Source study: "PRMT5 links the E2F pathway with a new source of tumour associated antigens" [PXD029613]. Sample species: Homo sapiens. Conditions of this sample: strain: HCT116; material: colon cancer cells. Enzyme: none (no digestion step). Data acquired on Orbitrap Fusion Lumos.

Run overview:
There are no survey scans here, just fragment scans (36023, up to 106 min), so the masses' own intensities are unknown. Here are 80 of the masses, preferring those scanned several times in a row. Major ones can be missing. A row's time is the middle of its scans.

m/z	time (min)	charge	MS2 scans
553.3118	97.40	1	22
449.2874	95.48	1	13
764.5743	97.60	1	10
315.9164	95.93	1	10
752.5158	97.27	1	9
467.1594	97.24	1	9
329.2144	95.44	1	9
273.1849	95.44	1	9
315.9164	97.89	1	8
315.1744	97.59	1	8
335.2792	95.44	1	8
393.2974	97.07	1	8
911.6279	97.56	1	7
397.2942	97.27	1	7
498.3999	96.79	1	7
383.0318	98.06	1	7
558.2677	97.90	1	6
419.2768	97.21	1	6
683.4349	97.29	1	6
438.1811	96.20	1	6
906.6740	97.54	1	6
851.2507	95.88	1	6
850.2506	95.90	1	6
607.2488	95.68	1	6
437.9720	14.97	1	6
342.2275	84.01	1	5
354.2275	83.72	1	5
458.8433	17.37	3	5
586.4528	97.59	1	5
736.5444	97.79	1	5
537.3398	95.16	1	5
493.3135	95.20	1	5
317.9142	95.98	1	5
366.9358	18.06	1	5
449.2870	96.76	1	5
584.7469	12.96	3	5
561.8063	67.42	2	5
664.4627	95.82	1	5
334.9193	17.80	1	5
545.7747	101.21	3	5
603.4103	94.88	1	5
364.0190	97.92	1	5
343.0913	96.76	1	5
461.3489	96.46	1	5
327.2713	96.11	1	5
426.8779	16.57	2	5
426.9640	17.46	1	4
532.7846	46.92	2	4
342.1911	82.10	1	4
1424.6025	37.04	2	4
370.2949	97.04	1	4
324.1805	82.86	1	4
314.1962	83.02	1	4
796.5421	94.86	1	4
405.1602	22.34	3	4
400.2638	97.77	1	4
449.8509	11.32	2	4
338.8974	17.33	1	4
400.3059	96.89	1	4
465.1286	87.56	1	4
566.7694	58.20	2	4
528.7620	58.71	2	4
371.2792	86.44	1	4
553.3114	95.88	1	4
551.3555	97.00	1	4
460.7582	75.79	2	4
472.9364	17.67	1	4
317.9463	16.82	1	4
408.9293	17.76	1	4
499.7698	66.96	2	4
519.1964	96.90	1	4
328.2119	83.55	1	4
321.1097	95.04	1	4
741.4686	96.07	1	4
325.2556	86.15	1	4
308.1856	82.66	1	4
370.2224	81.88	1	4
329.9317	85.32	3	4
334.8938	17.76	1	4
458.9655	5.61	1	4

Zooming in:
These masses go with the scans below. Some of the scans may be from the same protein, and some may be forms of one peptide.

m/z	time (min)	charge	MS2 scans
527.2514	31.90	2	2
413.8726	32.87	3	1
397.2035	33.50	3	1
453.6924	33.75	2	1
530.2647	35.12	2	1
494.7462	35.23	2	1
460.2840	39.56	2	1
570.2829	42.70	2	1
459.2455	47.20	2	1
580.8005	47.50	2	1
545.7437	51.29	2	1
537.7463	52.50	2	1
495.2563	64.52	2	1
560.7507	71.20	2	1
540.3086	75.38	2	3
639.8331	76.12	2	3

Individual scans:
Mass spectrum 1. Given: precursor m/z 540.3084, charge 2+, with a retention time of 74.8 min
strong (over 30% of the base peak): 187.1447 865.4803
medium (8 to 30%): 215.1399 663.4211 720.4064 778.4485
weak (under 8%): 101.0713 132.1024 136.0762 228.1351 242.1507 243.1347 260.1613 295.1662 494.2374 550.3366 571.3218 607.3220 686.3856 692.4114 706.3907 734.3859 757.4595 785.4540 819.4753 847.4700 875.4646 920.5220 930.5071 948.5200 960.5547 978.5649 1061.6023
Assigned peaks: y1 132.1024 | imm. Y 136.0762 | a2 187.1447 | b2 215.1399 | y2 295.1662 | y4 550.3366 | y5 663.4211 | b6 686.3856 | a7 757.4595 | y6 778.4485 | b7 785.4540 | y7-H2O 847.4700 | y7 865.4803 | a8 920.5220 | b8-H2O 930.5071 | b8 948.5200 | y8-H2O 960.5547 | y8 978.5649
Possible peptides:
1. TLSDLRVYL (confidence 0.99)

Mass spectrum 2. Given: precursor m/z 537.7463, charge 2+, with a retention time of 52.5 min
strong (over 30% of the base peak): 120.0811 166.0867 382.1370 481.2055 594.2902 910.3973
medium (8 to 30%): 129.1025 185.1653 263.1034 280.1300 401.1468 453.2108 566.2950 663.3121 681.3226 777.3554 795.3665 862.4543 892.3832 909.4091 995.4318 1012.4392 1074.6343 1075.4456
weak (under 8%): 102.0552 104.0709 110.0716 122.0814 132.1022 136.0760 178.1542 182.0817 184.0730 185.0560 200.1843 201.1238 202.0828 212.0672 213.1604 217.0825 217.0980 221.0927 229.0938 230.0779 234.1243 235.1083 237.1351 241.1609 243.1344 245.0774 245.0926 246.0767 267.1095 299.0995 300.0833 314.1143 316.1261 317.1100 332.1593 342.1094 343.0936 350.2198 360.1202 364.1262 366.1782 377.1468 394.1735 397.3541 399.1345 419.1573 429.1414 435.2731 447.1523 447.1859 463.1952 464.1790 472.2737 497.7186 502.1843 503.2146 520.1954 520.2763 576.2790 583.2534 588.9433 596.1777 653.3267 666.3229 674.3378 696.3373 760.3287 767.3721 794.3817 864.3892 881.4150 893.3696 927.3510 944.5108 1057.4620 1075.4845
Assigned peaks: imm. E 102.0552 | imm. H 110.0716 | imm. F 120.0811 | y1 166.0867 | int SN-H2O 184.0730 | int VI-CO 185.1653 | int IS 201.1238 | int SN 202.0828 | int VI 213.1604 | a2 217.0825 | int NN 229.0938 | int HV 237.1351 | b2 245.0774 | y2-NH3 263.1034 | int EH 267.1095 | y2 280.1300 | int SNN 316.1261 | b6-H2O++ 332.1593 | int HVI 350.2198 | b3-H2O 364.1262 | int EHV 366.1782 | y3-NH3 377.1468 | b3 382.1370 | y3 394.1735 | a4 453.2108 | b4-H2O 463.1952 | y4-NH3 464.1790 | b4 481.2055 | a5 566.2950 | b5-H2O 576.2790 | b5 594.2902 | a6 653.3267 | b6-H2O 663.3121 | b6 681.3226 | a7 767.3721 | b7-H2O 777.3554 | b7 795.3665 | a8 881.4150 | b8-NH3 892.3832 | b8 909.4091
Possible peptides:
1. DEHVISNNF (confidence 0.99)

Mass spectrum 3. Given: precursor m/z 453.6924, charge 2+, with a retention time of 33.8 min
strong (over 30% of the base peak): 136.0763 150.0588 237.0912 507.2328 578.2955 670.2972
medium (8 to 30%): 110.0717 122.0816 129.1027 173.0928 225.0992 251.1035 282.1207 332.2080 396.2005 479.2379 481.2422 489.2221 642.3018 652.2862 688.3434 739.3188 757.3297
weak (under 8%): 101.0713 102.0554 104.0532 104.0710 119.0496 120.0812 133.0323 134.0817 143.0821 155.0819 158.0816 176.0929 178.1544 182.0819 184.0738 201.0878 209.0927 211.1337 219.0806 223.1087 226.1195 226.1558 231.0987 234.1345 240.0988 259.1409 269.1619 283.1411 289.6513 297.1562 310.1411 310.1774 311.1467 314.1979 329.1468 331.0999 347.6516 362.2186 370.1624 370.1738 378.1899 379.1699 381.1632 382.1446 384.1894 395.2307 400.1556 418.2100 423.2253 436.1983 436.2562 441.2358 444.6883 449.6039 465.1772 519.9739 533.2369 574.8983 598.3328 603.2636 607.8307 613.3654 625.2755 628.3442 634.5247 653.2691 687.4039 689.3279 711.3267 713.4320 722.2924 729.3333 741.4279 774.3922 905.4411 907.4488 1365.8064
Assigned peaks: imm. Q 101.0713 | imm. M 104.0532 | imm. H 110.0717 | imm. Y 136.0763 | y1 150.0588 | int GP 155.0819 | y2-H2O 219.0806 | int YS-CO 223.1087 | b2 225.0992 | int PQ 226.1195 | y2 237.0912 | int YS 251.1035 | b3 282.1207 | int GPQ 283.1411 | b7-H2O++ 370.1624 | int SGPQ 370.1738 | b4 379.1699 | y3-H2O 382.1446 | y3 400.1556 | parent-H2O++ 444.6883 | a5 479.2379 | b5-H2O 489.2221 | b5 507.2328 | a6 642.3018 | b6-H2O 652.2862 | b6-NH3 653.2691 | b6 670.2972 | a7 729.3333 | b7-H2O 739.3188 | b7 757.3297
Possible peptides:
1. HSGPQYSM (confidence 0.99)

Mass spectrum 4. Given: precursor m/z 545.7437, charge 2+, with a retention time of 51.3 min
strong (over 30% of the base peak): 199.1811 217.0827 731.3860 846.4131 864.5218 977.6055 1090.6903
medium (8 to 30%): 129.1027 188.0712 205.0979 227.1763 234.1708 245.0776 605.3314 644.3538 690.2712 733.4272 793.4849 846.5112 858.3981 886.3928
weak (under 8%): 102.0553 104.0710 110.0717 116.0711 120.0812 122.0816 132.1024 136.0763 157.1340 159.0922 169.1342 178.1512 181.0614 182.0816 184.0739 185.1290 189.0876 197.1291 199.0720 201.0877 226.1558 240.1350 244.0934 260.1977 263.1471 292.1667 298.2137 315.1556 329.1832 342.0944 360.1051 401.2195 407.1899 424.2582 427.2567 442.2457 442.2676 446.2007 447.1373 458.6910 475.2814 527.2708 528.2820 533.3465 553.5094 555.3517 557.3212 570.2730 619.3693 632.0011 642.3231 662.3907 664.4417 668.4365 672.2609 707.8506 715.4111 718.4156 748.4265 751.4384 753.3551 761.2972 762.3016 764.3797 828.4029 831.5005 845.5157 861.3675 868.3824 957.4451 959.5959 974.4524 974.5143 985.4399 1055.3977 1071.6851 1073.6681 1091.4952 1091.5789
Assigned peaks: imm. E 102.0553 | imm. W 159.0922 | y1 205.0979 | a2 217.0827 | b2 245.0776 | b3-H2O 342.0944 | b3 360.1051 | y3 401.2195 | int DSSR 446.2007 | b4 447.1373 | y4 557.3212 | y5 644.3538 | b6-H2O 672.2609 | b6 690.2712 | y6 731.3860 | y7-H2O 828.4029 | y7 846.4131 | a8 858.3981 | b8-H2O 868.3824 | b8 886.3928 | y8-H2O 957.4451
Possible peptides:
1. DEDSSRPVW (confidence 0.99)
Probably co-isolated: LLAEKIYKI, 2+, precursor 545.85. Ions: y1 132.1024 | b2 227.1763 | y2 260.1977 | b3 298.2137 | b4 427.2567 | b5 555.3517 | y5 664.4417 | b6 668.4365 | y6 793.4849 | b7 831.5005 | y7 864.5218 | b8 959.5959 | y8 977.6055

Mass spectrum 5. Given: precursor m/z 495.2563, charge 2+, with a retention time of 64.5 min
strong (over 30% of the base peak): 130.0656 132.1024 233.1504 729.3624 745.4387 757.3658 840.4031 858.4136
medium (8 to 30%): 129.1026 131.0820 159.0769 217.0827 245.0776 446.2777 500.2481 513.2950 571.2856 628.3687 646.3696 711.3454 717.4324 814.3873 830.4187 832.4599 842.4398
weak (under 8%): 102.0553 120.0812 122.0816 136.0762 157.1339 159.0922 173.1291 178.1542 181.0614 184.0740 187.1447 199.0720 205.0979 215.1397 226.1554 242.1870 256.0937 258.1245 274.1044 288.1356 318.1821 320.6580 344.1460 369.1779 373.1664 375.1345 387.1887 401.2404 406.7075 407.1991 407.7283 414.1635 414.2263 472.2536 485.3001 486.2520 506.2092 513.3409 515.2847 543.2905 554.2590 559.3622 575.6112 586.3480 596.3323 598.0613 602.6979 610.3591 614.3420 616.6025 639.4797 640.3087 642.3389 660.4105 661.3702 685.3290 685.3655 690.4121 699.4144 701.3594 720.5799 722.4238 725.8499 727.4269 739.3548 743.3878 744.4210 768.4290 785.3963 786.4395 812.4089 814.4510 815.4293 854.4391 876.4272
Assigned peaks: imm. E 102.0553 | y1 132.1024 | imm. W 159.0922 | y2-H2O 215.1397 | a2 217.0827 | y2 233.1504 | b2 245.0776 | int AW 258.1245 | int WT 288.1356 | b3 344.1460 | int RAW 414.2263 | y4-H2O 472.2536 | parent-H2O++ 486.2520 | b4 500.2481 | int VRAW 513.2950 | a5 543.2905 | b5-NH3 554.2590 | b5 571.2856 | y5 646.3696 | y6-H2O 727.4269 | b6-H2O 739.3548 | y6 745.4387 | b6 757.3658 | a7 830.4187 | b7-H2O 840.4031 | b7 858.4136
Possible peptides:
1. DEVRAWTI (confidence 0.99)
Probably co-isolated: SADGTLKLW, 2+, precursor 495.77. Ions: b2 159.0769 | y1 205.0979 | b3 274.1044 | y2 318.1821 | y3 446.2777 | y4 559.3622 | y5 660.4105 | y6 717.4324 | b8 786.4395 | y7 832.4599

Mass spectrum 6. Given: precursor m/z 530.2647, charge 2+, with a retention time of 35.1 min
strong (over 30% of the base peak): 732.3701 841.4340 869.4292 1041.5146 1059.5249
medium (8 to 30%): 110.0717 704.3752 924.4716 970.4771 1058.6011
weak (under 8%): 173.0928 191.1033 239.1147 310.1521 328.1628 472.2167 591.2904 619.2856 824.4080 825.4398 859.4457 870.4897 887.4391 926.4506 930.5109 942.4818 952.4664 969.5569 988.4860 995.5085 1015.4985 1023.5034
Assigned peaks: imm. H 110.0717 | a2 173.0928 | y2 191.1033 | int HT 239.1147 | y3-H2O 310.1521 | y3 328.1628 | b4 472.2167 | a5 591.2904 | b5 619.2856 | a6 704.3752 | b6 732.3701 | y7-H2O 841.4340 | y7 859.4457 | b7 869.4292 | a8 942.4818 | b8-H2O 952.4664 | b8 970.4771 | y8 988.4860 | parent 1059.5249
Possible peptides:
1. AERDFIHTA (confidence 0.99)

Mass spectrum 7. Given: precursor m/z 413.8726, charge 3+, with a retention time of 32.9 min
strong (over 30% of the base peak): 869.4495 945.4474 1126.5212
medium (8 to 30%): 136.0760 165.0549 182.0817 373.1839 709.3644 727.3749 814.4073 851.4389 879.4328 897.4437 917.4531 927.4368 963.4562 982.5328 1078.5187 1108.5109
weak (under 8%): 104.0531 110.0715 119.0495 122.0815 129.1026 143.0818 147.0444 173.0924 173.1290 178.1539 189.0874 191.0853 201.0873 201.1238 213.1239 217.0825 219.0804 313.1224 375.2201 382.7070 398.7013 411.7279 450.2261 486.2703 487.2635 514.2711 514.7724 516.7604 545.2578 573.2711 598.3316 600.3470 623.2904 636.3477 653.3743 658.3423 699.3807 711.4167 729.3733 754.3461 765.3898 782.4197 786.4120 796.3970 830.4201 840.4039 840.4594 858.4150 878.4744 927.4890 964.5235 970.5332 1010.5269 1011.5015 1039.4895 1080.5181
Assigned peaks: imm. M 104.0531 | imm. Y 136.0760 | a2 173.1290 | y1 182.0817 | b2 201.1238 | y2 313.1224 | int SER 373.1839 | b7-H2O++ 411.7279 | b4 486.2703 | int PKESM 573.2711 | b6 711.4167 | y6 754.3461 | b7 840.4594 | b8 927.4890 | y8 1039.4895 | y9-H2O 1108.5109 | y9 1126.5212
Possible peptides:
1. ISERPKESMY (confidence 0.99)

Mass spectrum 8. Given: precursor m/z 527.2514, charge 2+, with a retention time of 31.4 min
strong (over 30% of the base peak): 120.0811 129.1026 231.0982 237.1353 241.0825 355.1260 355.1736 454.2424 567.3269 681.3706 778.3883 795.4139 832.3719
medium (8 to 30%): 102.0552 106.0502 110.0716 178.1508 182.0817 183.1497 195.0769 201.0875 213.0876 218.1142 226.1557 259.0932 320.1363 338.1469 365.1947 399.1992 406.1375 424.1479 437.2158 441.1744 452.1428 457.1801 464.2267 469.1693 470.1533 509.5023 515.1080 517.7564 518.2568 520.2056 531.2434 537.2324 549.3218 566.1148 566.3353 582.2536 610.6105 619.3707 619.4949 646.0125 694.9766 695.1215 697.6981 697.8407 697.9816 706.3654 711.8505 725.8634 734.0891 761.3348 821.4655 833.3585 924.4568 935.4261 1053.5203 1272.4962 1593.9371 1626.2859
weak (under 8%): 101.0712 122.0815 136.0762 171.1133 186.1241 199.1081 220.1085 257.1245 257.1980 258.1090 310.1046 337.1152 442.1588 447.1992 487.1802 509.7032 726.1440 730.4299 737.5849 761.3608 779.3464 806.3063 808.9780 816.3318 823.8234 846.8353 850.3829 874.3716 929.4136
Assigned peaks: imm. Q 101.0712 | a1 102.0552 | imm. H 110.0716 | y2-NH3 201.0875 | y2 218.1142 | a2 231.0982 | b2-H2O 241.0825 | b2 259.0932 | y3-NH3 338.1469 | b3-H2O 355.1260 | y3 355.1736 | int VHQ 365.1947 | y4-NH3 437.2158 | y4 454.2424 | b4-H2O 469.1693 | b4-NH3 470.1533 | b4 487.1802 | y5 567.3269 | b5-H2O 582.2536 | y6 681.3706 | y7-NH3 778.3883 | y7 795.4139 | y8 924.4568
Possible peptides:
1. EENNIVHQA (confidence 0.99)

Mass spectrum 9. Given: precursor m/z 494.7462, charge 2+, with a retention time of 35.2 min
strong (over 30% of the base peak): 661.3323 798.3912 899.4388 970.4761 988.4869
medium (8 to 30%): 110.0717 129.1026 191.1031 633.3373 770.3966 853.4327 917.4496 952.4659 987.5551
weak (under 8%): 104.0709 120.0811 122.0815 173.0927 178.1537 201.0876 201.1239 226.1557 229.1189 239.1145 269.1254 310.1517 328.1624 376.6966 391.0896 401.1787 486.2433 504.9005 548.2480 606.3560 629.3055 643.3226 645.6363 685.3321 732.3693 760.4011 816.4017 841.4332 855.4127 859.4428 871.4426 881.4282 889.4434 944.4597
Relative to scan 6, this peptide measures about 71.04 Da lighter. Shared peaks include scan 6's y2, y3 and y7. Moved by the same mass: that scan's b4 to 401.1787 (b3 here), b5 to 548.2480 (b4 here), b6 to 661.3323 (b5 here), b7 to 798.3912 (b6 here), b8 to 899.4388 (b7 here).
Assigned peaks: imm. H 110.0717 | imm. F 120.0811 | y2-H2O 173.0927 | y2 191.1031 | int HT 239.1145 | b2-NH3 269.1254 | y3-H2O 310.1517 | y3 328.1624 | b3 401.1787 | b4 548.2480 | a5 633.3373 | b5-H2O 643.3226 | b5 661.3323 | y6-H2O 685.3321 | a6 770.3966 | b6 798.3912 | y7-H2O 841.4332 | y7 859.4428 | a7 871.4426 | b7-H2O 881.4282 | b7 899.4388 | parent 988.4869
Possible peptides:
1. ERDFIHTA (confidence 0.99)

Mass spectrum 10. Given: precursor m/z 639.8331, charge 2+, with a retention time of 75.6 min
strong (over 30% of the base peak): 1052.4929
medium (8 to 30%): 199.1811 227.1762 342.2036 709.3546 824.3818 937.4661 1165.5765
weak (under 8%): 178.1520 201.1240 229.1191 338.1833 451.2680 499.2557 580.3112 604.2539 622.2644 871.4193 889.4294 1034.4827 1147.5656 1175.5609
Assigned peaks: a2 199.1811 | int LD-CO 201.1240 | b2 227.1762 | int LD 229.1191 | y2 338.1833 | b3 342.2036 | y3 451.2680 | y4 580.3112 | y5 709.3546 | y6 824.3818 | y7 937.4661 | y8-H2O 1034.4827 | y8 1052.4929 | y9-H2O 1147.5656 | y9 1165.5765
Possible peptides:
1. LLDLDEELRY (confidence 0.99)

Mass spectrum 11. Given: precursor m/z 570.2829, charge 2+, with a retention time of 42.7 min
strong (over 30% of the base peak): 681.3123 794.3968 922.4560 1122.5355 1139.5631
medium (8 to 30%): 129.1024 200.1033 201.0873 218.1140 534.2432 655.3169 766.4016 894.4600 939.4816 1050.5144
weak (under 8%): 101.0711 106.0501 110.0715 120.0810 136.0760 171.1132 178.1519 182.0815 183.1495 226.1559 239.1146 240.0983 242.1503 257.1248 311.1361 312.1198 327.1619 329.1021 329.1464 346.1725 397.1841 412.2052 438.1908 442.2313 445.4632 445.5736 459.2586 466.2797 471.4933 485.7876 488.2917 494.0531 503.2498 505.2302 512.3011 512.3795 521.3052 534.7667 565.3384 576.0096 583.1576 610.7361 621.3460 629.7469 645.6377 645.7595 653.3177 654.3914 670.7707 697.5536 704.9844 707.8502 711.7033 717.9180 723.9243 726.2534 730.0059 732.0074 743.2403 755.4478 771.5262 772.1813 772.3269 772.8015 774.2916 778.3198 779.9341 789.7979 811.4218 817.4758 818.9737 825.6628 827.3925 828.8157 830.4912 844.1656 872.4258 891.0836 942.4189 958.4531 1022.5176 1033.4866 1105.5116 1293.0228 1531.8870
Assigned peaks: imm. Q 101.0711 | imm. H 110.0715 | imm. F 120.0810 | y2-H2O 200.1033 | y2-NH3 201.0873 | y2 218.1140 | int LQ 242.1503 | int QQ 257.1248 | y3-NH3 329.1464 | y3 346.1725 | b3 397.1841 | y4-NH3 442.2313 | y4 459.2586 | b4 534.2432 | a5 653.3177 | b5 681.3123 | a6 766.4016 | b6 794.3968 | a7 894.4600 | b7 922.4560 | a8 1022.5176 | b8-NH3 1033.4866 | b8 1050.5144 | parent 1139.5631
Possible peptides:
1. [Gln->pyro-Glu]-QERHFLQQA (confidence 0.99)

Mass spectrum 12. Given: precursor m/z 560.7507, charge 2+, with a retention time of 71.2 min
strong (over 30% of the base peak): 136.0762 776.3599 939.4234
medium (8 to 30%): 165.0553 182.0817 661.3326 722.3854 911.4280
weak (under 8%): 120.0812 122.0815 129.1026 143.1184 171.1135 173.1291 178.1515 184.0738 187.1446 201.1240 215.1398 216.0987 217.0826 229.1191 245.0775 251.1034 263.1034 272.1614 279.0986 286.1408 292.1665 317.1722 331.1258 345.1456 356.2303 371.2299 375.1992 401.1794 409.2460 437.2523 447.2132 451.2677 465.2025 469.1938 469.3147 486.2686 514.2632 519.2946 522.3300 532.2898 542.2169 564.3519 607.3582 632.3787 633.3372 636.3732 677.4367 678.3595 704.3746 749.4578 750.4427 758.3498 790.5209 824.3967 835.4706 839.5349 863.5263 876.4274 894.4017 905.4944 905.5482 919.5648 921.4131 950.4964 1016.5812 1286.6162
Assigned peaks: imm. F 120.0812 | imm. Y 136.0762 | y1 182.0817 | a2 217.0826 | b2 245.0775 | int DY-CO 251.1034 | int FD 263.1034 | int DY 279.0986 | y2 345.1456 | b3 401.1794 | a4 486.2686 | b4 514.2632 | int RIFD 532.2898 | a5 633.3372 | b5 661.3326 | b6-H2O 758.3498 | b6 776.3599 | y6 876.4274 | a7 911.4280 | b7-H2O 921.4131 | b7 939.4234
Possible peptides:
1. DERIFDYY (confidence 0.99)
Probably co-isolated: GLDIDGIYRV, 2+, precursor 560.80. Ions: b2 171.1135 | b3 286.1408 | y3 437.2523 | y5 607.3582 | y6 722.3854 | y7 835.4706 | y8 950.4964

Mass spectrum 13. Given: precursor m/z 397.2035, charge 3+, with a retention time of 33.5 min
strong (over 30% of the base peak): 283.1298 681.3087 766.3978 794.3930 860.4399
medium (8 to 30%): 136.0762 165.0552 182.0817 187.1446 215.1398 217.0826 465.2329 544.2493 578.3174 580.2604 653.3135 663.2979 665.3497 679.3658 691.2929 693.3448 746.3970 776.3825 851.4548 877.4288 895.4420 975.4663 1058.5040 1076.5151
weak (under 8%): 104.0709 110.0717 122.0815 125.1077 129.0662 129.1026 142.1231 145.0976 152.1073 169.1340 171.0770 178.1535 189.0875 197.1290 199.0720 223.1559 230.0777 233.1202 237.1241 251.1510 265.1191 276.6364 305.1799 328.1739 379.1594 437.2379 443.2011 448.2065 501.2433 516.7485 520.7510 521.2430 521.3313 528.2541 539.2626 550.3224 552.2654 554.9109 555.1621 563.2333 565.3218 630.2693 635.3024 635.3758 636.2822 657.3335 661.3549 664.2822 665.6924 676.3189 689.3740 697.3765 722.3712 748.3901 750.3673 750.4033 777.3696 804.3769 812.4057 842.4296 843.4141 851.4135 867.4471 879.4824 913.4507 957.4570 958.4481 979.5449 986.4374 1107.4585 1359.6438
Assigned peaks: imm. H 110.0717 | imm. Y 136.0762 | y1 182.0817 | a2 187.1446 | b2-H2O 197.1290 | b2 215.1398 | y2-H2O 265.1191 | y2 283.1298 | int NGR 328.1739 | int DNGR 443.2011 | int NGRH 465.2329 | b6 657.3335 | y5 689.3740 | y6 746.3970 | a7 766.3978 | b7-H2O 776.3825 | b7-NH3 777.3696 | b7 794.3930 | y7-H2O 842.4296 | y7-NH3 843.4141 | y7 860.4399 | y8-H2O 957.4570 | y8-NH3 958.4481 | y8 975.4663 | y9-H2O 1058.5040 | y9 1076.5151
Possible peptides:
1. LTDNGRHITY (confidence 0.99)

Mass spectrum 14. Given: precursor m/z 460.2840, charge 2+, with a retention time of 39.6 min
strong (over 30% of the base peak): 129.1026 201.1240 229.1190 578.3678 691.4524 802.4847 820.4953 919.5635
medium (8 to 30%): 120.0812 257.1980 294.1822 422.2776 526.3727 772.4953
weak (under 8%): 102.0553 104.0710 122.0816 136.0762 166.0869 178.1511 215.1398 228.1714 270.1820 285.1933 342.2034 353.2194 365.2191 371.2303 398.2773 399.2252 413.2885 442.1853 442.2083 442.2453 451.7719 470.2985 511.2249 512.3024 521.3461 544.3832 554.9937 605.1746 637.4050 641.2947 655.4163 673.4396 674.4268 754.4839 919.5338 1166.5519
Assigned peaks: imm. E 102.0553 | imm. F 120.0812 | y1 166.0869 | a2 201.1240 | int VK 228.1714 | b2 229.1190 | int KK 257.1980 | int IGV 270.1820 | int GVK 285.1933 | y2 294.1822 | b3 342.2034 | a4 371.2303 | int IGVK 398.2773 | b4 399.2252 | int GVKK 413.2885 | y3 422.2776 | parent-NH3++ 451.7719 | y4 521.3461 | y5 578.3678 | y6-NH3 674.4268 | y6 691.4524 | b7 754.4839 | y7-H2O 802.4847 | y7 820.4953 | parent 919.5635
Possible peptides:
1. VEIGVKKF (confidence 0.99)

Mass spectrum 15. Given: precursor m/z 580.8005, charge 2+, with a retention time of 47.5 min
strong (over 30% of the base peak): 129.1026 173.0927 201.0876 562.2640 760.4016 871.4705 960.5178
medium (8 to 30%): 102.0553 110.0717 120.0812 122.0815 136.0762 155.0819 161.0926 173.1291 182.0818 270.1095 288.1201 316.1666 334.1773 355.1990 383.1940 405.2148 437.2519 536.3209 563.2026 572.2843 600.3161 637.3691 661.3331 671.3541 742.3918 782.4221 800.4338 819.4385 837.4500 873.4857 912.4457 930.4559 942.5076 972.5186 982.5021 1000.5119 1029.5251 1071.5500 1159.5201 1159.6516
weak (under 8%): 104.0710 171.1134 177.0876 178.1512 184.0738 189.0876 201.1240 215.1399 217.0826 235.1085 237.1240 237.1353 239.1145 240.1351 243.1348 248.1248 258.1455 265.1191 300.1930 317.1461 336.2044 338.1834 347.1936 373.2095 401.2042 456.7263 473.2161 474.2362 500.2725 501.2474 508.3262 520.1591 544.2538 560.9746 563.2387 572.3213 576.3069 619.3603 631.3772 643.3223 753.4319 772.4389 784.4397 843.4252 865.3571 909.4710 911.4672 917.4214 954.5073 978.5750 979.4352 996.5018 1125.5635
Assigned peaks: imm. E 102.0553 | imm. H 110.0717 | imm. Y 136.0762 | y2 161.0926 | a2 173.0927 | int SI-CO 173.1291 | int ES-CO 189.0876 | b2 201.0876 | int SI 201.1240 | int ES 217.0826 | int YA 235.1085 | int TY-CO 237.1240 | int VH 237.1353 | int HT 239.1145 | int TY 265.1191 | b3-H2O 270.1095 | b3 288.1201 | int SIV 300.1930 | int VVH 336.2044 | int VHT 338.1834 | a4 373.2095 | b4-H2O 383.1940 | b4 401.2042 | int VVHT 437.2519 | int HTYA 473.2161 | b5 500.2725 | int VHTY 501.2474 | y5-H2O 544.2538 | y5 562.2640 | parent-NH3++ 572.2843 | y6-H2O 643.3223 | y6 661.3331 | y7-H2O 742.3918 | y7 760.4016 | b8-H2O 819.4385 | b8 837.4500 | y8 873.4857 | y9-H2O 942.5076 | y9 960.5178 | a9 972.5186 | b9-H2O 982.5021 | b9 1000.5119 | b10 1071.5500
Possible peptides:
1. AESIVVHTYAA (confidence 0.99)

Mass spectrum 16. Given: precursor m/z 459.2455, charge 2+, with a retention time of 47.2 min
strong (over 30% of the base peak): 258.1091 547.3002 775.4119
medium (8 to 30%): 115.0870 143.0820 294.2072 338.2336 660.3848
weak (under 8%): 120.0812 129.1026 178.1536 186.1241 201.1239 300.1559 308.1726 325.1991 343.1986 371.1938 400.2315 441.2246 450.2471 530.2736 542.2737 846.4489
Assigned peaks: a2 115.0870 | imm. F 120.0812 | b2 143.0820 | b3 258.1091 | int ADL 300.1559 | int PAR 325.1991 | a4 343.1986 | b4 371.1938 | y4 450.2471 | y5-NH3 530.2736 | y5 547.3002 | y6 660.3848 | y7 775.4119 | y8 846.4489
Possible peptides:
1. AADLPARGF (confidence 0.99)

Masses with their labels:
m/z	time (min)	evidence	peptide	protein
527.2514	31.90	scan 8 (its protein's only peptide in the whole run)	EENNIVHQA	OSBPL7 (rests on one peptide)
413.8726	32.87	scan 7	ISERPKESMY	KLF10
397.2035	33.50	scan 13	LTDNGRHITY	TSC2
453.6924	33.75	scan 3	HSGPQYSM	TRIM33
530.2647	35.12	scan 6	AERDFIHTA	SH3GLB2
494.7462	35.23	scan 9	ERDFIHTA	SH3GLB2
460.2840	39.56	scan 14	VEIGVKKF	TATDN1
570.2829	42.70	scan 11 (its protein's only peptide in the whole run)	[Gln->pyro-Glu]-QERHFLQQA	NUP62 (rests on one peptide)
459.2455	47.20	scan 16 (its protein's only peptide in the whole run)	AADLPARGF	SPPL2B (rests on one peptide)
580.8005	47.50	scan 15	AESIVVHTYAA	CSE1L
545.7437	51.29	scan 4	DEDSSRPVW	FASN
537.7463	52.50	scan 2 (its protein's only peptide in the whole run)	DEHVISNNF	RAP1GAP (rests on one peptide)
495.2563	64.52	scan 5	DEVRAWTI	OLA1
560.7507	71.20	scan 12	DERIFDYY	STOX1
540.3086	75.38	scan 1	TLSDLRVYL	SRXN1
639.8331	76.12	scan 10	LLDLDEELRY	IFT43

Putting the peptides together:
- Scans 6 and 9: 2 peptides of Endophilin-B2 (SH3GLB2, Q9NR46). These scans cover residues 128-136 of its 395 residues.